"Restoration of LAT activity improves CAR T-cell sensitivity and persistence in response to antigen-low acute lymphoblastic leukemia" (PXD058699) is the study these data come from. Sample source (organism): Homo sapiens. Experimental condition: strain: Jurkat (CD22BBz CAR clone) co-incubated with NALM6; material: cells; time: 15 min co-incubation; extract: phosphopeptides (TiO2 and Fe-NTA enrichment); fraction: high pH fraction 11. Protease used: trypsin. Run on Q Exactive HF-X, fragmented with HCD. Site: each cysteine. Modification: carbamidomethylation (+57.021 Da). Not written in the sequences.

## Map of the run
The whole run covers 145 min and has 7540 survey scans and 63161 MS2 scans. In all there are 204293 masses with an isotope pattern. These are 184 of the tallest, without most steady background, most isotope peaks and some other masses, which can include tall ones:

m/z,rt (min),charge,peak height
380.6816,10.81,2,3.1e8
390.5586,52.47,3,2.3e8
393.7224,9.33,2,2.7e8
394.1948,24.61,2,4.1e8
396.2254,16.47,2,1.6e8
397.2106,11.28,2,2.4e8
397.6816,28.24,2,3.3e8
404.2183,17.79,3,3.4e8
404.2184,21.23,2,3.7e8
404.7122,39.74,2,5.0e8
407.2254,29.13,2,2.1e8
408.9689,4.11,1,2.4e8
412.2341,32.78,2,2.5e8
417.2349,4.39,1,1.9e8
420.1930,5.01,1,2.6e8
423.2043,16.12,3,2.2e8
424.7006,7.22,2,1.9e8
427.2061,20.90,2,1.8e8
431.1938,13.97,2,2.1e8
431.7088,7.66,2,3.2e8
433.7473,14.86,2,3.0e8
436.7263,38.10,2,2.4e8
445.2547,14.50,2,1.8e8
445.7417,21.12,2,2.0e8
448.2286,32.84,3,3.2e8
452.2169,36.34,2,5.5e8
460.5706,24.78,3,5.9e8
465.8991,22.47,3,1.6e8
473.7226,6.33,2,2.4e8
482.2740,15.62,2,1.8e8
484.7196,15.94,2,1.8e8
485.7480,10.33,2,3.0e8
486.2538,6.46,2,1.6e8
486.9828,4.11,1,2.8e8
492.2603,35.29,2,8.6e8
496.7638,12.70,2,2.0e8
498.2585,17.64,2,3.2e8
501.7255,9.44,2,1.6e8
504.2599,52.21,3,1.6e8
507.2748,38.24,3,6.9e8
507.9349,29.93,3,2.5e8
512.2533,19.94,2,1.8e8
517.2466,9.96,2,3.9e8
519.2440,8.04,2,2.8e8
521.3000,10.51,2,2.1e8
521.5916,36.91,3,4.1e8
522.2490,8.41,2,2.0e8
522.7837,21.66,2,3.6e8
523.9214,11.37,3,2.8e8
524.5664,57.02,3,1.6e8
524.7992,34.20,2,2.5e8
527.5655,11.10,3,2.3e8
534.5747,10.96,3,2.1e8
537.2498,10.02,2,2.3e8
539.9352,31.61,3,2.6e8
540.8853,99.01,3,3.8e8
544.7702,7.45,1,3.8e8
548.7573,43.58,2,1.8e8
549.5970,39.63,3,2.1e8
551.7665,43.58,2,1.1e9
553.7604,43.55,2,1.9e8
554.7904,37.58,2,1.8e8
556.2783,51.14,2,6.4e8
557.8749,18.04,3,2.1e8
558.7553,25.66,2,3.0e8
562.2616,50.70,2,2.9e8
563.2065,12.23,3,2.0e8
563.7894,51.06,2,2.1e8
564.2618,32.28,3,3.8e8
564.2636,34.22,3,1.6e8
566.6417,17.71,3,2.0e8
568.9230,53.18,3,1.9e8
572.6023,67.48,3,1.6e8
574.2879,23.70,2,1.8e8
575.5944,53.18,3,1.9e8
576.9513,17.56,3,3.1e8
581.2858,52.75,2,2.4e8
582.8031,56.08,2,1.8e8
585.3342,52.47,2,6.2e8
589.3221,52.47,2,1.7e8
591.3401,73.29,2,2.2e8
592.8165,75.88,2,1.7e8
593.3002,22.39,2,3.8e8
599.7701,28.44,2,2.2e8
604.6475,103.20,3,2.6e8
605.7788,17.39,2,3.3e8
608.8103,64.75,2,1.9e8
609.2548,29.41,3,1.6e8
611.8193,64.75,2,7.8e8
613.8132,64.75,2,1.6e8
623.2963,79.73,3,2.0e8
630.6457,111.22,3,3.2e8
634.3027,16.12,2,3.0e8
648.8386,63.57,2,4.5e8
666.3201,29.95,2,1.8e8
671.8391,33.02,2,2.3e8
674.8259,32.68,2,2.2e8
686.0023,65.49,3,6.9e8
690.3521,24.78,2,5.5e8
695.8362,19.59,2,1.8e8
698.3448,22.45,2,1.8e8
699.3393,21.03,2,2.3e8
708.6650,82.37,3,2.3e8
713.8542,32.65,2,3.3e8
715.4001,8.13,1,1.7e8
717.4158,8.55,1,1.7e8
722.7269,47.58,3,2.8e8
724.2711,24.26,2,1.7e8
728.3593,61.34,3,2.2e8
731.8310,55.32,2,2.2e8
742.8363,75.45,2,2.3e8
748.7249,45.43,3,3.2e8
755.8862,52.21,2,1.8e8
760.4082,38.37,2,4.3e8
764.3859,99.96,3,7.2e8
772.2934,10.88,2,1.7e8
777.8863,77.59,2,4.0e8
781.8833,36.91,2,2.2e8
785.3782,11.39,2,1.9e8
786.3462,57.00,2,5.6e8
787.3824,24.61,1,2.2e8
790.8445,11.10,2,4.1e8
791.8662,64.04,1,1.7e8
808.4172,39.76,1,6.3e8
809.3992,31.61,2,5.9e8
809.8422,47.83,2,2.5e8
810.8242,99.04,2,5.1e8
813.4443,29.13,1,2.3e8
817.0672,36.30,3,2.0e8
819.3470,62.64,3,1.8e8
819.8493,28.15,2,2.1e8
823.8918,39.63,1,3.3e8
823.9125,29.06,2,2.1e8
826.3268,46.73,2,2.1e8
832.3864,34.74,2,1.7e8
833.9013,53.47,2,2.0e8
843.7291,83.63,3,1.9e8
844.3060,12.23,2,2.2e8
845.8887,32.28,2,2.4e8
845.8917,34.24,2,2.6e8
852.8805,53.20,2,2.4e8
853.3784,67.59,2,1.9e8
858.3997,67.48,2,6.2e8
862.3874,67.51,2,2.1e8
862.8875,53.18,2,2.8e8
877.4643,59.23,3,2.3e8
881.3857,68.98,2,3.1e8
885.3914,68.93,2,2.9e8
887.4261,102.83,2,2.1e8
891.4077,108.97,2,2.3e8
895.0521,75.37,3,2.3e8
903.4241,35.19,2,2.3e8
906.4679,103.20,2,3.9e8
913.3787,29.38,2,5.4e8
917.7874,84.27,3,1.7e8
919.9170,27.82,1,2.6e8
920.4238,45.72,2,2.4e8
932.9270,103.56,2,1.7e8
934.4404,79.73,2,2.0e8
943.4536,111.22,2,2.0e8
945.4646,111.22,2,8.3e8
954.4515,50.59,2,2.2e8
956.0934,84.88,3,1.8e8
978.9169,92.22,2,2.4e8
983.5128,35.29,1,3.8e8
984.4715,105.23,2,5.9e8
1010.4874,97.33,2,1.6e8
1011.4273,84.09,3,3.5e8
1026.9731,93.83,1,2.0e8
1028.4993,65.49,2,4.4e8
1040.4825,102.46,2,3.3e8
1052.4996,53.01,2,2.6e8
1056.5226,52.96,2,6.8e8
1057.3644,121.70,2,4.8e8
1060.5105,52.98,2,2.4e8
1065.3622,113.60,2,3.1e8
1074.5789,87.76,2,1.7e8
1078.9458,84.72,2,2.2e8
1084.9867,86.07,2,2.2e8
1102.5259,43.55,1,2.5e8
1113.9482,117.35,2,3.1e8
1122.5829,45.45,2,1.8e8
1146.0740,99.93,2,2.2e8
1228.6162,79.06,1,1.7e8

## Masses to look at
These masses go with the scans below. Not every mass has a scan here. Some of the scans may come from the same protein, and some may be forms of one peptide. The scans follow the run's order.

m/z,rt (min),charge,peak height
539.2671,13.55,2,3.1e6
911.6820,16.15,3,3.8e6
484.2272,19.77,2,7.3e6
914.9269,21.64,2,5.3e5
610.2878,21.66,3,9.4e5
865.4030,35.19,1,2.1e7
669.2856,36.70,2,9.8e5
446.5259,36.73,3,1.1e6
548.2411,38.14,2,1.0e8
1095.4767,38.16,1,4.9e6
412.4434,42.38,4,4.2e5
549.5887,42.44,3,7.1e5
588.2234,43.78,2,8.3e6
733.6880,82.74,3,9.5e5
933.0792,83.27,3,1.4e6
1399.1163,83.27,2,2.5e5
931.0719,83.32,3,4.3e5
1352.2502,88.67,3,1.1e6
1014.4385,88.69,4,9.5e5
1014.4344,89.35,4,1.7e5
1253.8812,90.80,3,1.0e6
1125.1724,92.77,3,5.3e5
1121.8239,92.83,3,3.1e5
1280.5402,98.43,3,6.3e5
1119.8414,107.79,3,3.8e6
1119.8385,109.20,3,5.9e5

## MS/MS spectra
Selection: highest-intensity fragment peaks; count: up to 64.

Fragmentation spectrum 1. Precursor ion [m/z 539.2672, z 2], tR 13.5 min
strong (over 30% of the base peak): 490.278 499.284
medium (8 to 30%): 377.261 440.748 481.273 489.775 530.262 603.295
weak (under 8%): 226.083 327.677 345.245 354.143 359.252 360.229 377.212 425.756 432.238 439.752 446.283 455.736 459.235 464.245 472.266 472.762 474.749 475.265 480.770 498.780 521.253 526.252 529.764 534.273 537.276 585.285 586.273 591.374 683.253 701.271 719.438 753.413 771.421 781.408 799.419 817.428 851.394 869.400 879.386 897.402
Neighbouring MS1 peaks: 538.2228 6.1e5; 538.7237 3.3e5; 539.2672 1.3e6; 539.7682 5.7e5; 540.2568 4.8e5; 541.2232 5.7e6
What each peak is:
| m/z | ion |
|---|---|
| 377.261 | y3+ +PVR[Label:13C(6)] |
| 474.749 | y7++ |
| 534.273 | b4+ |
| 701.271 | b5+ +S[Phospho] |
| 897.402 | b7+ +PV |
| 359.252 | y3-H2O+ |
| 360.229 | y3-NH3+ |
| 446.283 | y4-H3PO4+ |
| 526.252 | y4-H2O+ |
| 425.756 | y7-H3PO4++ |
| 226.083 | b2-H2O+ |
| 354.143 | b3-H2O+ |
| 603.295 | b5-H3PO4+ |
| 683.253 | b5-H2O+ |
| 799.419 | b7-H3PO4+ |
| 879.386 | b7-H2O+ |
| 869.400 | a7+ |
| 490.278 | precursor-H3PO4++ |
| 530.262 | precursor-H2O++ |
Sequence: ENQR[Label:13C(6)]S[Phospho]PVR[Label:13C(6)], 0.99
From: Peptidyl-prolyl cis-trans isomerase G (PPIG, Q13427)

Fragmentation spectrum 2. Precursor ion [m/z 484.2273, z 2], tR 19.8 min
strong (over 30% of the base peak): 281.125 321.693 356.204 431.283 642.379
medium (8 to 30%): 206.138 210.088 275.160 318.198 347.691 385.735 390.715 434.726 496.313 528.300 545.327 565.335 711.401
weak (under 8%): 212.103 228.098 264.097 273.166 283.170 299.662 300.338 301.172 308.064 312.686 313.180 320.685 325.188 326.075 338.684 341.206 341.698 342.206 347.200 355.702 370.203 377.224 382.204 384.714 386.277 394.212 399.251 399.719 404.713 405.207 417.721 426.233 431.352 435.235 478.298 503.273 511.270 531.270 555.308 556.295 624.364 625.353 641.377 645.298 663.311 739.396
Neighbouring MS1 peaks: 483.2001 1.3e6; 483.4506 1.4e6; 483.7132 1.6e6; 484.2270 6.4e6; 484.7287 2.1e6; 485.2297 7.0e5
What each peak is:
| m/z | ion |
|---|---|
| 318.198 | y2+ +HR[Label:13C(6)] |
| 431.283 | y3+ +L |
| 545.327 | y4+ +N |
| 273.166 | y4++ |
| 642.379 | y5+ +P |
| 321.693 | y5++ |
| 326.075 | b3+ +ASS[Phospho] |
| 301.172 | y2-NH3+ |
| 528.300 | y4-NH3+ |
| 625.353 | y5-NH3+ |
| 313.180 | y5-NH3++ |
| 711.401 | y6-H3PO4+ |
| 356.204 | y6-H3PO4++ |
| 399.719 | y7-H3PO4++ |
| 228.098 | b3-H3PO4+ |
| 308.064 | b3-H2O+ |
| 435.235 | precursor-H3PO4++ |
| 212.103 | int. PN |
| 325.188 | int. PNL |
Sequence: ASS[Phospho]PNLHR[Label:13C(6)], 0.99
From: Serine/threonine-protein kinase Nek3 (NEK3, P51956)

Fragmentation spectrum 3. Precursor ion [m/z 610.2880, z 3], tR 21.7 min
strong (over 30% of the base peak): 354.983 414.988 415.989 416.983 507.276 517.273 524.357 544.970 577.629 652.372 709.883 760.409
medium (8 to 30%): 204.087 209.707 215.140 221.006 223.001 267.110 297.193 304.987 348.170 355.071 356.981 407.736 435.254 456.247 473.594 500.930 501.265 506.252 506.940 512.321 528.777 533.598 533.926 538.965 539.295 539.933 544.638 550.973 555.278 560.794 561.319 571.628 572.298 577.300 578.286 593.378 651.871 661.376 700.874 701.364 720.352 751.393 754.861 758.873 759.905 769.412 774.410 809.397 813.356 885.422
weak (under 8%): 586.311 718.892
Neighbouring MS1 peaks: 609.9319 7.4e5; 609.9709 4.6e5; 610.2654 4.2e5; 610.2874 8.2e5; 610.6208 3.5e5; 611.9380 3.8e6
What each peak is:
| m/z | ion |
|---|---|
| 524.357 | y4+ |
| 215.140 | b2+ +IT |
| 593.378 | y5-H3PO4+ |
| 297.193 | y5-H3PO4++ |
| 701.364 | y11-H3PO4++ |
| 758.873 | y12-H3PO4++ |
| 809.397 | y13-H3PO4++ |
| 456.247 | b8-H3PO4++ |
| 577.629 | precursor-H3PO4+++ |
Sequence: ITDHR[Label:13C(6)]NVS[Phospho]ES[Phospho]PNR[Label:13C(6)]K[Label:2H(4)], 0.85
From: Peptidyl-prolyl cis-trans isomerase G (PPIG, Q13427)

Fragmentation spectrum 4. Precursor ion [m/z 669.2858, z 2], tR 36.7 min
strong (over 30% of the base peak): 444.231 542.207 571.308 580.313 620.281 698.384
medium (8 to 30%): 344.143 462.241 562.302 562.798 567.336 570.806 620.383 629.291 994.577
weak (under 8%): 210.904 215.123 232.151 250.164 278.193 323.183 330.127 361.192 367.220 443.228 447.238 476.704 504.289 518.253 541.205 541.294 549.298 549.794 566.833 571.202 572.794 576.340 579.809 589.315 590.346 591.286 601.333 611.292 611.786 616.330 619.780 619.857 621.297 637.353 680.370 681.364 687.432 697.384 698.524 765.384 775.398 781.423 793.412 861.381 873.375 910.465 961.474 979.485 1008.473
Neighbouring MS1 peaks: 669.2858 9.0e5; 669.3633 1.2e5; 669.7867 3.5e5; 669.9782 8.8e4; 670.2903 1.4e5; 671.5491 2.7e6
What each peak is:
| m/z | ion |
|---|---|
| 367.220 | y2+ +WR[Label:13C(6)] |
| 601.333 | y4+ +PH |
| 698.384 | y5+ +P |
| 330.127 | b2+ +R[Label:13C(6)]S[Phospho] |
| 681.364 | y5-NH3+ |
| 781.423 | y6-H3PO4+ |
| 861.381 | y6-H2O+ |
| 910.465 | y7-H3PO4+ |
| 232.151 | b2-H3PO4+ |
| 361.192 | b3-H3PO4+ |
| 542.207 | b4-H3PO4+ |
| 873.375 | b7-H3PO4+ |
| 518.253 | int. PPHW |
Sequence: R[Label:13C(6)]S[Phospho]ET[Phospho]PPHWR[Label:13C(6)], 0.99
From: Peptidyl-prolyl cis-trans isomerase G (PPIG, Q13427)

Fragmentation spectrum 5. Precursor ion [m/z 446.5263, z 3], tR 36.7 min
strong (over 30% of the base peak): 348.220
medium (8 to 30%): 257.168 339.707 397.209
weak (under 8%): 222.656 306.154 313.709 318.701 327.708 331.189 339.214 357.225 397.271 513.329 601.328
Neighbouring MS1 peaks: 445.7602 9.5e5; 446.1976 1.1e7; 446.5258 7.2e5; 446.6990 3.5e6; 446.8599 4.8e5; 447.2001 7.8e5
What each peak is: no assignments
Sequence: unknown

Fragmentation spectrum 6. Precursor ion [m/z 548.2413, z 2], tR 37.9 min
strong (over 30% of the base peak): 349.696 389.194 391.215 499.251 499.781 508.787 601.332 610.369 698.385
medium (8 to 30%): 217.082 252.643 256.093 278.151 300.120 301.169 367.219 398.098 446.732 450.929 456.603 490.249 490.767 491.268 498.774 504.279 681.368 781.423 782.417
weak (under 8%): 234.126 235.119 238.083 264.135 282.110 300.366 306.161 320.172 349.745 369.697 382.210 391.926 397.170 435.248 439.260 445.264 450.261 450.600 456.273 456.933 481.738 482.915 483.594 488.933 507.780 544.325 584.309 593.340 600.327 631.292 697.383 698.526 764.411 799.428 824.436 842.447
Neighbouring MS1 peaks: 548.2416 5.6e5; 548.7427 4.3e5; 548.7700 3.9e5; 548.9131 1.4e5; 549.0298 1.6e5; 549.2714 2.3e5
Against scan 4, this peptide measures about 242.09 Da lighter. The peaks in common include scan 4's y2+, y4+ and y5+.
What each peak is:
| m/z | ion |
|---|---|
| 367.219 | y2+ +WR[Label:13C(6)] |
| 504.279 | y3+ +H |
| 601.332 | y4+ +P |
| 301.169 | y4++ |
| 698.385 | y5+ +P |
| 349.696 | y5++ |
| 217.082 | b2+ +SE |
| 398.098 | b3+ +T[Phospho] |
| 584.309 | y4-NH3+ |
| 781.423 | y6-H3PO4+ |
| 391.215 | y6-H3PO4++ |
| 300.120 | b3-H3PO4+ |
| 397.170 | b4-H3PO4+ |
| 499.251 | precursor-H3PO4++ |
| 235.119 | int. PH |
Sequence: SET[Phospho]PPHWR[Label:13C(6)], 0.99
From: Peptidyl-prolyl cis-trans isomerase G (PPIG, Q13427)

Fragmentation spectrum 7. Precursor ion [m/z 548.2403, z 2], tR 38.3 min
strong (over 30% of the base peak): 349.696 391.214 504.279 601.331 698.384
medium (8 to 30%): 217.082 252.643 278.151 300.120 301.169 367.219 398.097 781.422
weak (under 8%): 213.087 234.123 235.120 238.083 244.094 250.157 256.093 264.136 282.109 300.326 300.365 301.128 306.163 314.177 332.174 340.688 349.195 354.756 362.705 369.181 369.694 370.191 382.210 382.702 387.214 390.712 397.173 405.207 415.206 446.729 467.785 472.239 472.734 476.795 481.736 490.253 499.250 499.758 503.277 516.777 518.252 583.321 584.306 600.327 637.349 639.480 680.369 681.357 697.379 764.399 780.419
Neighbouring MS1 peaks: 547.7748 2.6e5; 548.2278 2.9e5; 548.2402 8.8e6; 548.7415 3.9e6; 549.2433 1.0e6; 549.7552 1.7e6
Same precursor as scan 6 and at about the same time. Shared peaks include that scan's b2+, b3+, y2+, y3+, y4+, y4++, y5+ and y5++.
What each peak is:
| m/z | ion |
|---|---|
| 367.219 | y2+ +WR[Label:13C(6)] |
| 504.279 | y3+ +H |
| 601.331 | y4+ +P |
| 301.169 | y4++ |
| 698.384 | y5+ +P |
| 349.696 | y5++ |
| 217.082 | b2+ +SE |
| 398.097 | b3+ +T[Phospho] |
| 583.321 | y4-H2O+ |
| 584.306 | y4-NH3+ |
| 681.357 | y5-NH3+ |
| 781.422 | y6-H3PO4+ |
| 391.214 | y6-H3PO4++ |
| 300.120 | b3-H3PO4+ |
| 397.173 | b4-H3PO4+ |
| 499.250 | precursor-H3PO4++ |
| 235.120 | int. PH |
| 332.174 | int. PPH |
| 518.252 | int. PPHW |
Sequence: SET[Phospho]PPHWR[Label:13C(6)], 0.99
From: Peptidyl-prolyl cis-trans isomerase G (PPIG, Q13427)

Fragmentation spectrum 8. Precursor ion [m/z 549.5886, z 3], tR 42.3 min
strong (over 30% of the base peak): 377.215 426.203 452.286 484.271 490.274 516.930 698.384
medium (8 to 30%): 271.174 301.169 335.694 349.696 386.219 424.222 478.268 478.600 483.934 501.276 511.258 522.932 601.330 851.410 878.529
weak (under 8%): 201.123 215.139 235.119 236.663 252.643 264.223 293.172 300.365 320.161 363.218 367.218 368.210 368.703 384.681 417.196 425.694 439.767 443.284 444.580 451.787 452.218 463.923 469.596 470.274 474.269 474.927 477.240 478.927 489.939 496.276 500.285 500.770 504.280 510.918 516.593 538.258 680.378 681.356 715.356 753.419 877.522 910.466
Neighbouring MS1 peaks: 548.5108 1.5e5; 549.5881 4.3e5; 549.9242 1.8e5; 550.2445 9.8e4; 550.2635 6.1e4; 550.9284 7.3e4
Against scan 4, the neutral mass is about 309.19 Da heavier. The peaks in common include that scan's y2+, y4+ and y5+.
What each peak is:
| m/z | ion |
|---|---|
| 367.218 | y2+ +WR[Label:13C(6)] |
| 504.280 | y3+ +H |
| 252.643 | y3++ |
| 601.330 | y4+ +P |
| 301.169 | y4++ |
| 698.384 | y5+ +P |
| 349.696 | y5++ |
| 236.663 | b3++ +FR[Label:13C(6)]R[Label:13C(6)] |
| 320.161 | b4++ +S[Phospho] |
| 384.681 | b5++ +E |
| 681.356 | y5-NH3+ |
| 910.466 | y7-H3PO4+ |
| 293.172 | b2-NH3+ |
| 271.174 | b4-H3PO4++ |
| 335.694 | b5-H3PO4++ |
| 426.203 | b6-H3PO4++ |
| 516.930 | precursor-H3PO4+++ |
| 235.119 | int. PH |
Sequence: FR[Label:13C(6)]R[Label:13C(6)]S[Phospho]ET[Phospho]PPHWR[Label:13C(6)], 0.99
From: Peptidyl-prolyl cis-trans isomerase G (PPIG, Q13427)

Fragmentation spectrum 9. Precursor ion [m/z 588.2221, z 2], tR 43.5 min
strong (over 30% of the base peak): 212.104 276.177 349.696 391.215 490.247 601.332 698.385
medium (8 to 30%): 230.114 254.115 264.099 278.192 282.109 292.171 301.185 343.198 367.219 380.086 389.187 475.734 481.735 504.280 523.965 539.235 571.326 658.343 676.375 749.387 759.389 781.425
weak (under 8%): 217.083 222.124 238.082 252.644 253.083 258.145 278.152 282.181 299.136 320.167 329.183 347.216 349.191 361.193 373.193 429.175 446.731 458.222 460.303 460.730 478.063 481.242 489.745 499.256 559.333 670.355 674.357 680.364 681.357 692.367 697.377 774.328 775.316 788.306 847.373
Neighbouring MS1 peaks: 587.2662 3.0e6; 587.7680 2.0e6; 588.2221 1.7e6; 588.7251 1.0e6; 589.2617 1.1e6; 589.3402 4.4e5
Relative to scan 6, the neutral mass is about 79.96 Da heavier. Shared peaks include scan 6's y2+, y3+, y4+, y5+ and y5++. Shifted by that mass: that scan's b3+ to 478.063.
What each peak is:
| m/z | ion |
|---|---|
| 367.219 | y2+ +WR[Label:13C(6)] |
| 504.280 | y3+ +H |
| 601.332 | y4+ +P |
| 698.385 | y5+ +P |
| 349.696 | y5++ |
| 478.063 | b3+ +S[Phospho]ET[Phospho] |
| 681.357 | y5-NH3+ |
| 781.425 | y6-H3PO4+ |
| 391.215 | y6-H3PO4++ |
| 380.086 | b3-H3PO4+ |
| 539.235 | precursor-H3PO4++ |
Sequence: S[Phospho]ET[Phospho]PPHWR[Label:13C(6)], 0.99
From: Peptidyl-prolyl cis-trans isomerase G (PPIG, Q13427)

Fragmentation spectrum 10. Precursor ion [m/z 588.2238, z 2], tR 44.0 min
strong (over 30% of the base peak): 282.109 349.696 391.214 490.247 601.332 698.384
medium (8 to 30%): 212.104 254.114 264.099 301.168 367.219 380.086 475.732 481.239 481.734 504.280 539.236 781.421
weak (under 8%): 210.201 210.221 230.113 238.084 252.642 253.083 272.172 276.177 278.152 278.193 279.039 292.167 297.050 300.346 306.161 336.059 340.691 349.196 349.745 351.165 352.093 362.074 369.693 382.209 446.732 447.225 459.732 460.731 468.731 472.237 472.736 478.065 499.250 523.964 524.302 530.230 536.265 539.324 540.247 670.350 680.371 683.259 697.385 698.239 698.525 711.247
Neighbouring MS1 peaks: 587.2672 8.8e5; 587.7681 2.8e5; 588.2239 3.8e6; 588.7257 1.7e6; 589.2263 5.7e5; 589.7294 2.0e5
Same precursor as scan 9 and at about the same time. Recurring here: scan 9's b3+, y2+, y3+, y4+, y5+ and y5++.
What each peak is:
| m/z | ion |
|---|---|
| 367.219 | y2+ +WR[Label:13C(6)] |
| 504.280 | y3+ +H |
| 601.332 | y4+ +P |
| 301.168 | y4++ |
| 698.384 | y5+ +P |
| 349.696 | y5++ |
| 297.050 | b2+ +S[Phospho]E |
| 478.065 | b3+ +T[Phospho] |
| 781.421 | y6-H3PO4+ |
| 391.214 | y6-H3PO4++ |
| 279.039 | b2-H2O+ |
| 380.086 | b3-H3PO4+ |
| 711.247 | b6-H3PO4+ |
| 539.236 | precursor-H3PO4++ |
Sequence: S[Phospho]ET[Phospho]PPHWR[Label:13C(6)], 0.99
From: Peptidyl-prolyl cis-trans isomerase G (PPIG, Q13427)

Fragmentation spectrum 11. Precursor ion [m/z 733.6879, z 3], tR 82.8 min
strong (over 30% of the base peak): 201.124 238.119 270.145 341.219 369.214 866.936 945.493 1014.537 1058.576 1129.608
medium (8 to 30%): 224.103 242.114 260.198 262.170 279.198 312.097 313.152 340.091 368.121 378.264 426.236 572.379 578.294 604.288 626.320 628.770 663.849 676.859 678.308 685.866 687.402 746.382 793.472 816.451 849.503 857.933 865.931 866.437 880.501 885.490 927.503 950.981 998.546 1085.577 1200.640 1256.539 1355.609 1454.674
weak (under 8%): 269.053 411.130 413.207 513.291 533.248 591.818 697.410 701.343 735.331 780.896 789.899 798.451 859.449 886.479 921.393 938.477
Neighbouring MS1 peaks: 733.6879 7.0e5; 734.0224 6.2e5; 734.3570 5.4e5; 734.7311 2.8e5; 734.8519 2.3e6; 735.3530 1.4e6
What each peak is:
| m/z | ion |
|---|---|
| 279.198 | y2+ +QK[Label:2H(4)] |
| 378.264 | y3+ +V |
| 927.503 | y8+ |
| 998.546 | y9+ +A |
| 1200.640 | y11+ +AM |
| 746.382 | y14++ +PGH |
| 789.899 | y15++ +S |
| 866.936 | y17++ +PG |
| 201.124 | b2+ +SI |
| 368.121 | b3+ +S[Phospho] |
| 262.170 | y2-NH3+ |
| 591.818 | y11-H2O++ |
| 780.896 | y15-H2O++ |
| 857.933 | y17-H2O++ |
| 950.981 | y19-H3PO4++ |
| 270.145 | b3-H3PO4+ |
| 369.214 | b4-H3PO4+ |
| 224.103 | int. PGS-H2O |
| 242.114 | int. PGS |
| 533.248 | int. PGSPGH |
Sequence: SIS[Phospho]VPGSPGHAMADTYAVVQK[Label:2H(4)], 0.95
From: Tyrosine-protein phosphatase non-receptor type 18 (PTPN18, Q99952)

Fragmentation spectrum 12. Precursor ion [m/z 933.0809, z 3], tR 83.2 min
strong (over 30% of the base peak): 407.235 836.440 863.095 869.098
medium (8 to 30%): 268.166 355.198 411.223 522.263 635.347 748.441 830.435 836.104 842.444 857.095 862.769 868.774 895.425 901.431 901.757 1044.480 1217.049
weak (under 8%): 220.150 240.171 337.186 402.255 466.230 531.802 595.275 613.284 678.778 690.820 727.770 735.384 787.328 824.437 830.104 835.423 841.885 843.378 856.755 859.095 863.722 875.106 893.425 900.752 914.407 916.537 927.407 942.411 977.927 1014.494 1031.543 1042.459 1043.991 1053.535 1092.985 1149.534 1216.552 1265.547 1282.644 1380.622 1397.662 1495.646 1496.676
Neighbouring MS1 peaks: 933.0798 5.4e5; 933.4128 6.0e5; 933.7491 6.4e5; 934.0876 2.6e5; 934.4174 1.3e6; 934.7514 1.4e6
What each peak is:
| m/z | ion |
|---|---|
| 407.235 | y3+ +PER[Label:13C(6)] |
| 522.263 | y4+ +D |
| 635.347 | y5+ +L |
| 748.441 | y6+ +I |
| 1014.494 | y8+ +S[Phospho]V |
| 1380.622 | y12+ |
| 690.820 | y12++ |
| 1495.646 | y13+ +D |
| 942.411 | y17++ |
| 977.927 | y18++ +A |
| 1042.459 | y19++ +E |
| 1092.985 | y20++ +T |
| 1265.547 | y23++ +SEE |
| 268.166 | b3+ +GPL |
| 355.198 | b4+ +S |
| 613.284 | b6+ +EE |
| 843.378 | b8+ +TE |
| 914.407 | b9+ +A |
| 916.537 | y8-H3PO4+ |
| 1031.543 | y9-H3PO4+ |
| 1282.644 | y12-H3PO4+ |
| 1397.662 | y13-H3PO4+ |
| 893.425 | y17-H3PO4++ |
| 1043.991 | y20-H3PO4++ |
| 1216.552 | y23-H3PO4++ |
| 337.186 | b4-H2O+ |
| 466.230 | b5-H2O+ |
| 595.275 | b6-H2O+ |
| 240.171 | a3+ |
| 927.407 | precursor-NH3+++ |
| 1217.049 | y23-H3PO4++ isotope |
Sequence: GPLSEETEASDSVDGGHDS[Phospho]VILDPER[Label:13C(6)], 0.99
From: Serine/threonine-protein kinase Nek3 (NEK3, P51956)

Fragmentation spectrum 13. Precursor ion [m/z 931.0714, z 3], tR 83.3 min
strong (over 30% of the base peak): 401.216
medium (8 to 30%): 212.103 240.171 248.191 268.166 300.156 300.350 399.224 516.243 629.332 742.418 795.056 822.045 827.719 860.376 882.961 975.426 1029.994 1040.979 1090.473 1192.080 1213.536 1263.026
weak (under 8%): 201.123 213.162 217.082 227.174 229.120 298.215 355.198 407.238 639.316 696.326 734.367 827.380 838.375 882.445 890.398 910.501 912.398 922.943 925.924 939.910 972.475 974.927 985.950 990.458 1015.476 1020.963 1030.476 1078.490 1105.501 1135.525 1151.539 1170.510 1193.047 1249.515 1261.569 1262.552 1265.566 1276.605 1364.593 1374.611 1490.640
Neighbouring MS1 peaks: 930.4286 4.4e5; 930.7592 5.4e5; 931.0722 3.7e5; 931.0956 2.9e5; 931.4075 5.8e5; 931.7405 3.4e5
Relative to scan 12, the neutral mass is about 6.03 Da lighter. The peaks in common include scan 12's b3+ and b4+. Shifted by that mass: that scan's y3+ to 401.216, y4+ to 516.243, y5+ to 629.332, y6+ to 742.418, y12+ to 1374.611.
What each peak is:
| m/z | ion |
|---|---|
| 401.216 | y3+ +PER |
| 516.243 | y4+ +D |
| 629.332 | y5+ +L |
| 742.418 | y6+ +I |
| 1374.611 | y12+ |
| 838.375 | y15++ +SVD |
| 974.927 | y18++ +ASD |
| 268.166 | b3+ +GPL |
| 355.198 | b4+ +S |
| 910.501 | y8-H3PO4+ |
| 990.458 | y8-H2O+ |
| 1105.501 | y9-H2O+ |
| 925.924 | y18-H3PO4++ |
| 1040.979 | y20-H3PO4++ |
| 1213.536 | y23-H3PO4++ |
| 696.326 | b7-H2O+ |
| 240.171 | a3+ |
| 201.123 | int. LS |
| 213.162 | int. VI |
| 217.082 | int. SE |
| 227.174 | int. IL |
| 229.120 | int. LD |
| 975.426 | y18++ isotope |
Sequence: GPLSEETEASDSVDGGHDS[Phospho]VILDPER, 0.90
From: Serine/threonine-protein kinase Nek3 (NEK3, P51956)

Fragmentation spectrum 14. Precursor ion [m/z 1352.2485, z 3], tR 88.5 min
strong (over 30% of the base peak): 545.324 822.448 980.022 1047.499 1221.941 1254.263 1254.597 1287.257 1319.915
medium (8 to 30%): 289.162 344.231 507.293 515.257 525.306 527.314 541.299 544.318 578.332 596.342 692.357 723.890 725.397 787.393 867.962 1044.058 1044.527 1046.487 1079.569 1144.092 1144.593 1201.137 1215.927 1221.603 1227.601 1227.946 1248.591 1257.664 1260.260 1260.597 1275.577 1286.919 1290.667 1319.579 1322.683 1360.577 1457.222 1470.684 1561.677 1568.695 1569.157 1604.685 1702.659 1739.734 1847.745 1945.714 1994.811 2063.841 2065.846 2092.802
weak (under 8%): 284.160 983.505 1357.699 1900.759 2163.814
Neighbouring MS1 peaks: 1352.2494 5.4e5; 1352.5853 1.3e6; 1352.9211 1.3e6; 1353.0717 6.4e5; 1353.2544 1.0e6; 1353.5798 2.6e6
What each peak is:
| m/z | ion |
|---|---|
| 289.162 | y2+ +NR |
| 515.257 | y4+ +PE |
| 725.397 | y6+ +PI |
| 822.448 | y7+ +P |
| 1290.667 | y11+ |
| 723.890 | y12++ +R |
| 980.022 | y17++ |
| 1044.058 | y18++ +Q |
| 1079.569 | y19++ +A |
| 1144.092 | y20++ +E |
| 1257.664 | y22++ +NL |
| 1357.699 | y24++ +AE |
| 344.231 | b3+ +SKK |
| 1847.745 | y31-NH3++ |
| 1319.579 | precursor-H3PO4+++ |
| 1144.593 | y20++ isotope |
| 1319.915 | precursor-H3PO4+++ isotope |
Sequence: SKKS[Phospho]AS[Phospho]S[Phospho]ES[Phospho]EAENLEAQPQSTVRPEEIPPIPENR, 0.45 or S[Phospho]KKS[Phospho]AS[Phospho]S[Phospho]ESEAENLEAQPQSTVRPEEIPPIPENR, 0.10 or S[Phospho]KKS[Phospho]ASS[Phospho]ES[Phospho]EAENLEAQPQSTVRPEEIPPIPENR, 0.10 or S[Phospho]KKS[Phospho]AS[Phospho]SES[Phospho]EAENLEAQPQSTVRPEEIPPIPENR, 0.10
From: Peptidyl-prolyl cis-trans isomerase G (PPIG, Q13427), if the peptide is right

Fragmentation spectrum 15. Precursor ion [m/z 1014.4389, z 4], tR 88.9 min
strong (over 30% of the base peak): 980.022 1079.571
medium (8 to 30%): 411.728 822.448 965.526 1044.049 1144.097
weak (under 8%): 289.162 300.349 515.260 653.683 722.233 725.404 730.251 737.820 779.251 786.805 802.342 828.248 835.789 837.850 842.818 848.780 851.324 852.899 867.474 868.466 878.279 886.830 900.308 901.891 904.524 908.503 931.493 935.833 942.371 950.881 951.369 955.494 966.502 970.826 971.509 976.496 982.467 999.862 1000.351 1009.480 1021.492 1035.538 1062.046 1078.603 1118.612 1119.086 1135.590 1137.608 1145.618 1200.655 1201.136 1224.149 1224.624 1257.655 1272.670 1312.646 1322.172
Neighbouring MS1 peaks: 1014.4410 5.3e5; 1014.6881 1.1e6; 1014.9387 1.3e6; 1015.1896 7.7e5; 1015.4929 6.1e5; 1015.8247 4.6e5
What each peak is:
| m/z | ion |
|---|---|
| 289.162 | y2+ +NR |
| 515.260 | y4+ +PE |
| 725.404 | y6+ +PI |
| 822.448 | y7+ +P |
| 411.728 | y7++ |
| 867.474 | y15++ |
| 931.493 | y16++ +Q |
| 980.022 | y17++ +P |
| 653.683 | y17+++ |
| 1044.049 | y18++ +Q |
| 1079.571 | y19++ +A |
| 1144.097 | y20++ +E |
| 1257.655 | y22++ +NL |
| 1322.172 | y23++ +E |
| 828.248 | b13++ |
| 1272.670 | y11-H2O+ |
| 971.509 | y17-NH3++ |
| 1035.538 | y18-NH3++ |
| 1135.590 | y20-NH3++ |
| 722.233 | b12-H3PO4++ |
| 779.251 | b13-H3PO4++ |
| 835.789 | b14-H3PO4++ |
| 900.308 | b15-H3PO4++ |
| 935.833 | b16-H3PO4++ |
| 999.862 | b17-H3PO4++ |
Sequence: SKKS[Phospho]AS[Phospho]S[Phospho]ES[Phospho]EAENLEAQPQSTVRPEEIPPIPENR, 0.20 or S[Phospho]KKS[Phospho]AS[Phospho]SES[Phospho]EAENLEAQPQSTVRPEEIPPIPENR, 0.15 or S[Phospho]KKS[Phospho]ASS[Phospho]ES[Phospho]EAENLEAQPQSTVRPEEIPPIPENR, 0.15 or S[Phospho]KKS[Phospho]AS[Phospho]S[Phospho]ESEAENLEAQPQSTVRPEEIPPIPENR, 0.15
From: Peptidyl-prolyl cis-trans isomerase G (PPIG, Q13427), if the peptide is right

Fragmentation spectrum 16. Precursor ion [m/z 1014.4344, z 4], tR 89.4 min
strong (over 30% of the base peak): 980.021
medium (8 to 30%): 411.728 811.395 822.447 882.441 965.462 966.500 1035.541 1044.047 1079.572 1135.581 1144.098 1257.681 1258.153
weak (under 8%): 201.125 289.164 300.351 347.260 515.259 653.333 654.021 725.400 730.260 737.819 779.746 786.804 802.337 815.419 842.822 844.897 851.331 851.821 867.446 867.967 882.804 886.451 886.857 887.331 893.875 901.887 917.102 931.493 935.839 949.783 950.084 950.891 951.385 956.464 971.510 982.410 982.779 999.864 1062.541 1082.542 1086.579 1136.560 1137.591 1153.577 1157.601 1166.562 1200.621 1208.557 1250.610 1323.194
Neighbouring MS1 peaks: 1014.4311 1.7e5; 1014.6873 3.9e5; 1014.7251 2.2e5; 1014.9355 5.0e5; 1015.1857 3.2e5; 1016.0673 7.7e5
What each peak is:
| m/z | ion |
|---|---|
| 289.164 | y2+ +NR |
| 515.259 | y4+ +PE |
| 725.400 | y6+ +PI |
| 822.447 | y7+ +P |
| 411.728 | y7++ |
| 931.493 | y16++ |
| 980.021 | y17++ +P |
| 1044.047 | y18++ +Q |
| 1079.572 | y19++ +A |
| 1144.098 | y20++ +E |
| 1200.621 | y21++ +L |
| 971.510 | y17-NH3++ |
| 1035.541 | y18-NH3++ |
| 1135.581 | y20-NH3++ |
| 935.839 | b16-H3PO4++ |
| 999.864 | b17-H3PO4++ |
| 201.125 | int. TV |
Sequence: S[Phospho]KKS[Phospho]AS[Phospho]SES[Phospho]EAENLEAQPQSTVRPEEIPPIPENR, 0.20 or S[Phospho]KKS[Phospho]ASS[Phospho]ES[Phospho]EAENLEAQPQSTVRPEEIPPIPENR, 0.20 or S[Phospho]KKS[Phospho]AS[Phospho]S[Phospho]ESEAENLEAQPQSTVRPEEIPPIPENR, 0.15 or S[Phospho]KKSAS[Phospho]S[Phospho]ES[Phospho]EAENLEAQPQSTVRPEEIPPIPENR, 0.15
From: Peptidyl-prolyl cis-trans isomerase G (PPIG, Q13427), if the peptide is right

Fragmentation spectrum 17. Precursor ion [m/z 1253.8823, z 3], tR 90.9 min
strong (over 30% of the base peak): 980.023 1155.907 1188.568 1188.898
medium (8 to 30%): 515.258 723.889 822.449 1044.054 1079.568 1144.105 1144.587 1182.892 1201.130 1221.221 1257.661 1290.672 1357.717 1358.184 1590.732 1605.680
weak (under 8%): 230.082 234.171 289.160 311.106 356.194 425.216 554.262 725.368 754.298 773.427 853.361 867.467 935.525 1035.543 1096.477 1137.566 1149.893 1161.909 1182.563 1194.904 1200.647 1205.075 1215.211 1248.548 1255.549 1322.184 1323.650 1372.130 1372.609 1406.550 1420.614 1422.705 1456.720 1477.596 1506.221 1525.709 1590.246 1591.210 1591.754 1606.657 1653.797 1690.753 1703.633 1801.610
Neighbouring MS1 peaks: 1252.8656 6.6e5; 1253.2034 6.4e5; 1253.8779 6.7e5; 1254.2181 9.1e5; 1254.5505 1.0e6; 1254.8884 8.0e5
What each peak is:
| m/z | ion |
|---|---|
| 289.160 | y2+ +NR |
| 515.258 | y4+ +PE |
| 822.449 | y7+ +PPI |
| 935.525 | y8+ +I |
| 1290.672 | y11+ +PEE |
| 723.889 | y12++ +R |
| 773.427 | y13++ +V |
| 867.467 | y15++ +ST |
| 980.023 | y17++ +PQ |
| 1044.054 | y18++ +Q |
| 1079.568 | y19++ +A |
| 1144.105 | y20++ +E |
| 1200.647 | y21++ +L |
| 1257.661 | y22++ +N |
| 1322.184 | y23++ +E |
| 1357.717 | y24++ +A |
| 1801.610 | b15+ |
| 1035.543 | y18-NH3++ |
| 1456.720 | y26-H3PO4++ |
| 356.194 | b4-H3PO4+ |
| 1703.633 | b15-H3PO4+ |
| 1420.614 | b25-H3PO4++ |
| 1221.221 | precursor-H3PO4+++ |
| 425.216 | int. AQPQ |
Sequence: KSAS[Phospho]S[Phospho]ES[Phospho]EAENLEAQPQSTVRPEEIPPIPENR, 0.45 or KS[Phospho]ASS[Phospho]ES[Phospho]EAENLEAQPQSTVRPEEIPPIPENR, 0.40 or KS[Phospho]AS[Phospho]SES[Phospho]EAENLEAQPQSTVRPEEIPPIPENR, 0.10
From: Peptidyl-prolyl cis-trans isomerase G (PPIG, Q13427)

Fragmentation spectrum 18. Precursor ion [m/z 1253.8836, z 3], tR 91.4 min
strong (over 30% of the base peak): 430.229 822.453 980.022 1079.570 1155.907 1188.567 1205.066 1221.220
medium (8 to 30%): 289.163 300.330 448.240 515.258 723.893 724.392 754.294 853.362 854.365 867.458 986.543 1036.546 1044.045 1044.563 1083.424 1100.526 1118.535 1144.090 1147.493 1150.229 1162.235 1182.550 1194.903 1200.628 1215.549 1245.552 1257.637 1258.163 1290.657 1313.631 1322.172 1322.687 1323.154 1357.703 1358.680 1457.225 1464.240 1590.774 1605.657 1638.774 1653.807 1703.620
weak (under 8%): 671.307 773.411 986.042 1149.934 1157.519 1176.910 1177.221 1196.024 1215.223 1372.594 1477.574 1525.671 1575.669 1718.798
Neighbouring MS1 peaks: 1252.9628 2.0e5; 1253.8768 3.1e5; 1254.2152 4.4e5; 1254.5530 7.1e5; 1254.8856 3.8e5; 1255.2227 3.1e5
What each peak is:
| m/z | ion |
|---|---|
| 289.163 | y2+ +NR |
| 515.258 | y4+ +PE |
| 822.453 | y7+ +PPI |
| 1290.657 | y11+ |
| 723.893 | y12++ +R |
| 773.411 | y13++ +V |
| 867.458 | y15++ +ST |
| 980.022 | y17++ +PQ |
| 1044.045 | y18++ +Q |
| 1079.570 | y19++ +A |
| 1144.090 | y20++ +E |
| 1200.628 | y21++ +L |
| 1257.637 | y22++ +N |
| 1322.172 | y23++ +E |
| 1357.703 | y24++ +A |
| 1457.225 | y26-NH3++ |
| 1703.620 | b15-H3PO4+ |
| 1221.220 | precursor-H3PO4+++ |
| 724.392 | y12++ isotope |
Sequence: KS[Phospho]AS[Phospho]S[Phospho]ESEAENLEAQPQSTVRPEEIPPIPENR, 0.20 or KS[Phospho]ASS[Phospho]ES[Phospho]EAENLEAQPQSTVRPEEIPPIPENR, 0.20 or KS[Phospho]AS[Phospho]SES[Phospho]EAENLEAQPQSTVRPEEIPPIPENR, 0.15 or KSAS[Phospho]S[Phospho]ES[Phospho]EAENLEAQPQSTVRPEEIPPIPENR, 0.10
From: Peptidyl-prolyl cis-trans isomerase G (PPIG, Q13427), if the peptide is right

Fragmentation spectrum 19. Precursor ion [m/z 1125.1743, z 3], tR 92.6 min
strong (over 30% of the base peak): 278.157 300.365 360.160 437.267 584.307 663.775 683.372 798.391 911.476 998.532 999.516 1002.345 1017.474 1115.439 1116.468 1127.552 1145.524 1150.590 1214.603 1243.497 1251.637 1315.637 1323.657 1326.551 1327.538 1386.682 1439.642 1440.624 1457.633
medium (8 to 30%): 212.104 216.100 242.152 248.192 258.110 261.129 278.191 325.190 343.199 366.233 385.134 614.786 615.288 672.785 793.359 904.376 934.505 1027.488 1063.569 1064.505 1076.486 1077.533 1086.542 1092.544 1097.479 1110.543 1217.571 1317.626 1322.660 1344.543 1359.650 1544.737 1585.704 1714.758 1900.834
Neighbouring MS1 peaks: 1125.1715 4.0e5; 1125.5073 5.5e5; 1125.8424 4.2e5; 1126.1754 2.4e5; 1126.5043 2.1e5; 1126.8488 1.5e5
What each peak is:
| m/z | ion |
|---|---|
| 366.233 | y3+ +SQK[Label:2H(4)] |
| 437.267 | y4+ +A |
| 584.307 | y5+ +M[Oxidation] |
| 683.372 | y6+ +V |
| 798.391 | y7+ +D |
| 911.476 | y8+ +L |
| 998.532 | y9+ +S |
| 1127.552 | y10+ +E |
| 1214.603 | y11+ +S |
| 1315.637 | y12+ +T |
| 1386.682 | y13+ +A |
| 1544.737 | y15+ +SA |
| 278.157 | b2+ +DR[Label:13C(6)] |
| 1002.345 | b8+ |
| 1115.439 | b9+ +L |
| 1243.497 | b10+ +Q |
| 1344.543 | b11+ +T |
| 672.785 | b11++ |
| 1457.633 | b12+ +I |
| 1585.704 | b13+ +Q |
| 793.359 | b13++ |
| 1714.758 | b14+ +E |
| 1063.569 | y10-CH4SO+ |
| 1110.543 | y10-NH3+ |
| 1150.590 | y11-CH4SO+ |
| 1251.637 | y12-CH4SO+ |
| 261.129 | b2-NH3+ |
| 904.376 | b8-H3PO4+ |
| 1017.474 | b9-H3PO4+ |
| 1145.524 | b10-H3PO4+ |
| 1326.551 | b11-H2O+ |
| 1327.538 | b11-NH3+ |
| 663.775 | b11-H2O++ |
| 1359.650 | b12-H3PO4+ |
| 1439.642 | b12-H2O+ |
| 1440.624 | b12-NH3+ |
| 216.100 | int. SQ |
| 242.152 | int. LQ |
| 258.110 | int. QE |
| 325.190 | int. LQT-H2O |
| 343.199 | int. LQT |
Sequence: DR[Label:13C(6)]PSES[Phospho]DELQTIQEDSAATSESLDVM[Oxidation]ASQK[Label:2H(4)], 0.60 or DR[Label:13C(6)]PS[Phospho]ESDELQTIQEDSAATSESLDVM[Oxidation]ASQK[Label:2H(4)], 0.40
From: Myelin basic protein (MBP, P02686)

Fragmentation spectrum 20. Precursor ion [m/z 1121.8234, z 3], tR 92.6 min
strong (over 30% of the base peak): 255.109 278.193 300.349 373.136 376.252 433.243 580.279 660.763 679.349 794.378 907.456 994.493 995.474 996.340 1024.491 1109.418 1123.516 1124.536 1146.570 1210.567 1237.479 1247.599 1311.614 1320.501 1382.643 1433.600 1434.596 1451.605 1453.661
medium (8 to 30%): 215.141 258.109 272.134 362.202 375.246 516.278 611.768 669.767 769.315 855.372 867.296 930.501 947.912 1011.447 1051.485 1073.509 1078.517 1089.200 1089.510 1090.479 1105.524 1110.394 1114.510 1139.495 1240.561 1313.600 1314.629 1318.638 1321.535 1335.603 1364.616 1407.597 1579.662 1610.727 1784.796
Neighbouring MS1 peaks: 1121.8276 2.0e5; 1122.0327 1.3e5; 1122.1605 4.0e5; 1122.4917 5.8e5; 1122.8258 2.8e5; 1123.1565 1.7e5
What each peak is:
| m/z | ion |
|---|---|
| 362.202 | y3+ +SQK |
| 433.243 | y4+ +A |
| 580.279 | y5+ +M[Oxidation] |
| 679.349 | y6+ +V |
| 794.378 | y7+ +D |
| 907.456 | y8+ +L |
| 994.493 | y9+ +S |
| 1123.516 | y10+ +E |
| 1210.567 | y11+ +S |
| 1311.614 | y12+ +T |
| 1382.643 | y13+ +A |
| 1453.661 | y14+ +A |
| 1784.796 | y17+ +EDS |
| 272.134 | b2+ +DR |
| 867.296 | b7+ |
| 996.340 | b8+ +E |
| 1109.418 | b9+ +L |
| 1237.479 | b10+ +Q |
| 669.767 | b11++ +T |
| 1451.605 | b12+ +I |
| 1579.662 | b13+ +Q |
| 516.278 | y5-CH4SO+ |
| 1105.524 | y10-H2O+ |
| 1146.570 | y11-CH4SO+ |
| 1364.616 | y13-H2O+ |
| 947.912 | y18-H2O++ |
| 255.109 | b2-NH3+ |
| 769.315 | b7-H3PO4+ |
| 1011.447 | b9-H3PO4+ |
| 1139.495 | b10-H3PO4+ |
| 1240.561 | b11-H3PO4+ |
| 1320.501 | b11-H2O+ |
| 660.763 | b11-H2O++ |
| 1433.600 | b12-H2O+ |
| 1434.596 | b12-NH3+ |
| 1610.727 | b14-H3PO4+ |
| 215.141 | int. TI |
| 258.109 | int. QE |
| 373.136 | int. QED |
Sequence: DRPS[Phospho]ESDELQTIQEDSAATSESLDVM[Oxidation]ASQK, 0.60 or DRPSES[Phospho]DELQTIQEDSAATSESLDVM[Oxidation]ASQK, 0.40
From: Myelin basic protein (MBP, P02686)

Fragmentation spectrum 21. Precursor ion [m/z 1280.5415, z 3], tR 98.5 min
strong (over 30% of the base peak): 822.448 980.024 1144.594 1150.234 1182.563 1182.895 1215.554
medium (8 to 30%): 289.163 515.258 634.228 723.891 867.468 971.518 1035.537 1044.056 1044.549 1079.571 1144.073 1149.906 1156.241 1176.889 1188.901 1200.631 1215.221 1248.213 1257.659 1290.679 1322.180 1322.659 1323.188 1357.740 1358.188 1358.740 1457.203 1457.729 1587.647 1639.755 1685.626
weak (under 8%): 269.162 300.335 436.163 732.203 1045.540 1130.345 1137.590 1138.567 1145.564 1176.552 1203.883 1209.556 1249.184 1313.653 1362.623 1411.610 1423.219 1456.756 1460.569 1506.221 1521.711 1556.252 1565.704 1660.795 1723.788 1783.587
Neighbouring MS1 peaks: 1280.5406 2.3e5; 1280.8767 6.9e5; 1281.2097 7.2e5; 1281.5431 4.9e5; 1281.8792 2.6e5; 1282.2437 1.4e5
What each peak is:
| m/z | ion |
|---|---|
| 289.163 | y2+ +NR |
| 515.258 | y4+ +PE |
| 822.448 | y7+ +PPI |
| 1290.679 | y11+ |
| 723.891 | y12++ +R |
| 867.468 | y15++ +STV |
| 980.024 | y17++ +PQ |
| 1044.056 | y18++ +Q |
| 1079.571 | y19++ +A |
| 1200.631 | y21++ +LE |
| 1257.659 | y22++ +N |
| 1322.180 | y23++ +E |
| 971.518 | y17-NH3++ |
| 1035.537 | y18-NH3++ |
| 1313.653 | y23-NH3++ |
| 1723.788 | y30-H3PO4++ |
| 269.162 | b3-H3PO4+ |
| 436.163 | b4-H3PO4+ |
| 732.203 | b6-H3PO4+ |
| 1783.587 | b15-H3PO4+ |
| 1188.901 | b20-NH3++ |
| 1044.549 | y18++ isotope |
Sequence: KS[Phospho]AS[Phospho]S[Phospho]ES[Phospho]EAENLEAQPQSTVRPEEIPPIPENR, 0.70
From: Peptidyl-prolyl cis-trans isomerase G (PPIG, Q13427), if the peptide is right

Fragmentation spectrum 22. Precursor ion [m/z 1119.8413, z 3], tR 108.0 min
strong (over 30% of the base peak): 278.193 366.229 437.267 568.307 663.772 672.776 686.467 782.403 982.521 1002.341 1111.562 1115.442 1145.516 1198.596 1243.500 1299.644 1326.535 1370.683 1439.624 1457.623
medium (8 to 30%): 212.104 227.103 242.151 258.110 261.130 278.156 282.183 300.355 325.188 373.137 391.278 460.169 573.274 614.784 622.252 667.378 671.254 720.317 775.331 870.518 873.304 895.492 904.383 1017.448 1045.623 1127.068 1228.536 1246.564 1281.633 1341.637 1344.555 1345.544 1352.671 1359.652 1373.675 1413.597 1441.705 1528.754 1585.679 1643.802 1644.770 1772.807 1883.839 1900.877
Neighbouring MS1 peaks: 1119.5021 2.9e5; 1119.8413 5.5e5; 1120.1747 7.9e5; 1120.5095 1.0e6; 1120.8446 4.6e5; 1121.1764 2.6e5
What each peak is:
| m/z | ion |
|---|---|
| 366.229 | y3+ +SQK[Label:2H(4)] |
| 437.267 | y4+ +A |
| 568.307 | y5+ +M |
| 667.378 | y6+ +V |
| 782.403 | y7+ +D |
| 895.492 | y8+ +L |
| 982.521 | y9+ +S |
| 1111.562 | y10+ +E |
| 1198.596 | y11+ +S |
| 1299.644 | y12+ +T |
| 1370.683 | y13+ +A |
| 1441.705 | y14+ +A |
| 1528.754 | y15+ +S |
| 1772.807 | y17+ +ED |
| 1900.877 | y18+ +Q |
| 278.156 | b2+ +DR[Label:13C(6)] |
| 671.254 | b5+ +PS[Phospho]E |
| 873.304 | b7+ +SD |
| 1002.341 | b8+ +E |
| 1115.442 | b9+ +L |
| 1243.500 | b10+ +Q |
| 622.252 | b10++ |
| 1344.555 | b11+ +T |
| 672.776 | b11++ |
| 1457.623 | b12+ +I |
| 1585.679 | b13+ +Q |
| 325.188 | y6-H2O++ |
| 1281.633 | y12-H2O+ |
| 1352.671 | y13-H2O+ |
| 1883.839 | y18-NH3+ |
| 261.130 | b2-NH3+ |
| 573.274 | b5-H3PO4+ |
| 775.331 | b7-H3PO4+ |
| 904.383 | b8-H3PO4+ |
| 1017.448 | b9-H3PO4+ |
| 1145.516 | b10-H3PO4+ |
| 1246.564 | b11-H3PO4+ |
| 1326.535 | b11-H2O+ |
| 663.772 | b11-H2O++ |
| 1359.652 | b12-H3PO4+ |
| 1439.624 | b12-H2O+ |
| 720.317 | b12-H2O++ |
| 242.151 | int. LQ |
| 258.110 | int. QE |
| 373.137 | int. QED |
| 460.169 | int. QEDS |
Sequence: DR[Label:13C(6)]PS[Phospho]ESDELQTIQEDSAATSESLDVMASQK[Label:2H(4)], 0.95
From: Myelin basic protein (MBP, P02686)

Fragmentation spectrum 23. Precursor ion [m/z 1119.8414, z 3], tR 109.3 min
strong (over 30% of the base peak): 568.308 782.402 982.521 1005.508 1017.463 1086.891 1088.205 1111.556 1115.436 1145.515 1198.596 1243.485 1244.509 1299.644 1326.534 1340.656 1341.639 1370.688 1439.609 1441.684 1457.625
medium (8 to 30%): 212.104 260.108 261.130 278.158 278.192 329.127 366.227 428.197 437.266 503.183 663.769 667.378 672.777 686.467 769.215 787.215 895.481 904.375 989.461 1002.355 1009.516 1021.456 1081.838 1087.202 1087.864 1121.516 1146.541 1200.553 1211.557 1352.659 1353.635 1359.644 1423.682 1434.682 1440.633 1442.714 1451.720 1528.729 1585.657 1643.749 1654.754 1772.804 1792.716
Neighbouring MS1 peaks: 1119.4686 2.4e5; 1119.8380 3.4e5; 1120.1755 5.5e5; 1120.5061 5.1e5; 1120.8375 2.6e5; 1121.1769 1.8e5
The same precursor as scan 22. A modification may sit on another residue here, which would move the fragments between the two sites. The peaks in common include that scan's y8+, y9+, y10+, y11+, y12+, y13+, y15+ and y17+.
What each peak is:
| m/z | ion |
|---|---|
| 366.227 | y3+ +SQK[Label:2H(4)] |
| 437.266 | y4+ +A |
| 568.308 | y5+ +M |
| 667.378 | y6+ +V |
| 782.402 | y7+ +D |
| 895.481 | y8+ +L |
| 982.521 | y9+ +S |
| 1111.556 | y10+ +E |
| 1198.596 | y11+ +S |
| 1299.644 | y12+ +T |
| 1370.688 | y13+ +A |
| 1528.729 | y15+ +SA |
| 1643.749 | y16+ +D |
| 1772.804 | y17+ +E |
| 278.158 | b2+ +DR[Label:13C(6)] |
| 1002.355 | b8+ |
| 1115.436 | b9+ +L |
| 1243.485 | b10+ +Q |
| 672.777 | b11++ +T |
| 1457.625 | b12+ +I |
| 1585.657 | b13+ +Q |
| 1352.659 | y13-H2O+ |
| 1353.635 | y13-NH3+ |
| 1423.682 | y14-H2O+ |
| 261.130 | b2-NH3+ |
| 904.375 | b8-H3PO4+ |
| 1017.463 | b9-H3PO4+ |
| 1145.515 | b10-H3PO4+ |
| 1326.534 | b11-H2O+ |
| 663.769 | b11-H2O++ |
| 1359.644 | b12-H3PO4+ |
| 1439.609 | b12-H2O+ |
Sequence: DR[Label:13C(6)]PSES[Phospho]DELQTIQEDSAATSESLDVMASQK[Label:2H(4)], 0.55 or DR[Label:13C(6)]PS[Phospho]ESDELQTIQEDSAATSESLDVMASQK[Label:2H(4)], 0.40
From: Myelin basic protein (MBP, P02686)

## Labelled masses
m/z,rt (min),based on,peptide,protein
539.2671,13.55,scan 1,ENQR[Label:13C(6)]S[Phospho]PVR[Label:13C(6)],PPIG
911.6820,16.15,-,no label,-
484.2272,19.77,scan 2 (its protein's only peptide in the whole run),ASS[Phospho]PNLHR[Label:13C(6)],NEK3 (rests on one peptide)
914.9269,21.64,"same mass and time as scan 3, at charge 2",ITDHR[Label:13C(6)]NVS[Phospho]ES[Phospho]PNR[Label:13C(6)]K[Label:2H(4)],PPIG
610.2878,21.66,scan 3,ITDHR[Label:13C(6)]NVS[Phospho]ES[Phospho]PNR[Label:13C(6)]K[Label:2H(4)],PPIG
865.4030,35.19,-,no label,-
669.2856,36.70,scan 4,R[Label:13C(6)]S[Phospho]ET[Phospho]PPHWR[Label:13C(6)],PPIG
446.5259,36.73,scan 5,no label,-
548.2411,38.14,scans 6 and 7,SET[Phospho]PPHWR[Label:13C(6)],PPIG
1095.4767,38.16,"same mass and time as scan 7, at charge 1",SET[Phospho]PPHWR[Label:13C(6)],PPIG
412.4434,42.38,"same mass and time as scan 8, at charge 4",FR[Label:13C(6)]R[Label:13C(6)]S[Phospho]ET[Phospho]PPHWR[Label:13C(6)],PPIG
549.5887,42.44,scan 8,FR[Label:13C(6)]R[Label:13C(6)]S[Phospho]ET[Phospho]PPHWR[Label:13C(6)],PPIG
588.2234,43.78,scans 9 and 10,S[Phospho]ET[Phospho]PPHWR[Label:13C(6)],PPIG
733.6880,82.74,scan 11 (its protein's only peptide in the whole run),SIS[Phospho]VPGSPGHAMADTYAVVQK[Label:2H(4)],PTPN18 (rests on one peptide)
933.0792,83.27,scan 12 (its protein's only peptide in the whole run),GPLSEETEASDSVDGGHDS[Phospho]VILDPER[Label:13C(6)],NEK3 (rests on one peptide)
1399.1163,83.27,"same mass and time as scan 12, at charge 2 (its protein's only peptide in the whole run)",GPLSEETEASDSVDGGHDS[Phospho]VILDPER[Label:13C(6)],NEK3 (rests on one peptide)
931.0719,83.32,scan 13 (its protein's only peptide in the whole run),GPLSEETEASDSVDGGHDS[Phospho]VILDPER,NEK3 (rests on one peptide)
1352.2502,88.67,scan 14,SKKS[Phospho]AS[Phospho]S[Phospho]ES[Phospho]EAENLEAQPQSTVRPEEIPPIPENR (only a guess),"PPIG, if the peptide is right"
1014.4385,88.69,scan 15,SKKS[Phospho]AS[Phospho]S[Phospho]ES[Phospho]EAENLEAQPQSTVRPEEIPPIPENR (only a guess),"PPIG, if the peptide is right"
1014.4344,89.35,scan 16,S[Phospho]KKS[Phospho]AS[Phospho]SES[Phospho]EAENLEAQPQSTVRPEEIPPIPENR (only a guess),"PPIG, if the peptide is right"
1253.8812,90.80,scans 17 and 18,KSAS[Phospho]S[Phospho]ES[Phospho]EAENLEAQPQSTVRPEEIPPIPENR (site uncertain),PPIG
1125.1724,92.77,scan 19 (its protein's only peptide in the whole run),DR[Label:13C(6)]PSES[Phospho]DELQTIQEDSAATSESLDVM[Oxidation]ASQK[Label:2H(4)] (site uncertain),MBP (rests on one peptide)
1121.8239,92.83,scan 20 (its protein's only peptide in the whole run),DRPS[Phospho]ESDELQTIQEDSAATSESLDVM[Oxidation]ASQK (site uncertain),MBP (rests on one peptide)
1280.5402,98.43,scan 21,KS[Phospho]AS[Phospho]S[Phospho]ES[Phospho]EAENLEAQPQSTVRPEEIPPIPENR (uncertain),"PPIG, if the peptide is right"
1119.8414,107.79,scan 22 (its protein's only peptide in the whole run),DR[Label:13C(6)]PS[Phospho]ESDELQTIQEDSAATSESLDVMASQK[Label:2H(4)],MBP (rests on one peptide)
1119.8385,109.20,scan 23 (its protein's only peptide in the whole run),DR[Label:13C(6)]PSES[Phospho]DELQTIQEDSAATSESLDVMASQK[Label:2H(4)] (site uncertain),MBP (rests on one peptide)

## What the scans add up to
- Scans 1, 3, 4, 6, 7, 8, 9, 10 and 17: 6 peptides of Peptidyl-prolyl cis-trans isomerase G (PPIG, Q13427). These scans cover residues 253-284, 353-363, 393-400 and 406-419 of its 754 residues. Scans 14, 15, 16, 18 and 21 may belong here too.
- Scans 2, 12 and 13: 2 peptides of Serine/threonine-protein kinase Nek3 (NEK3, P51956). These scans cover residues 353-360 and 444-469 of its 506 residues.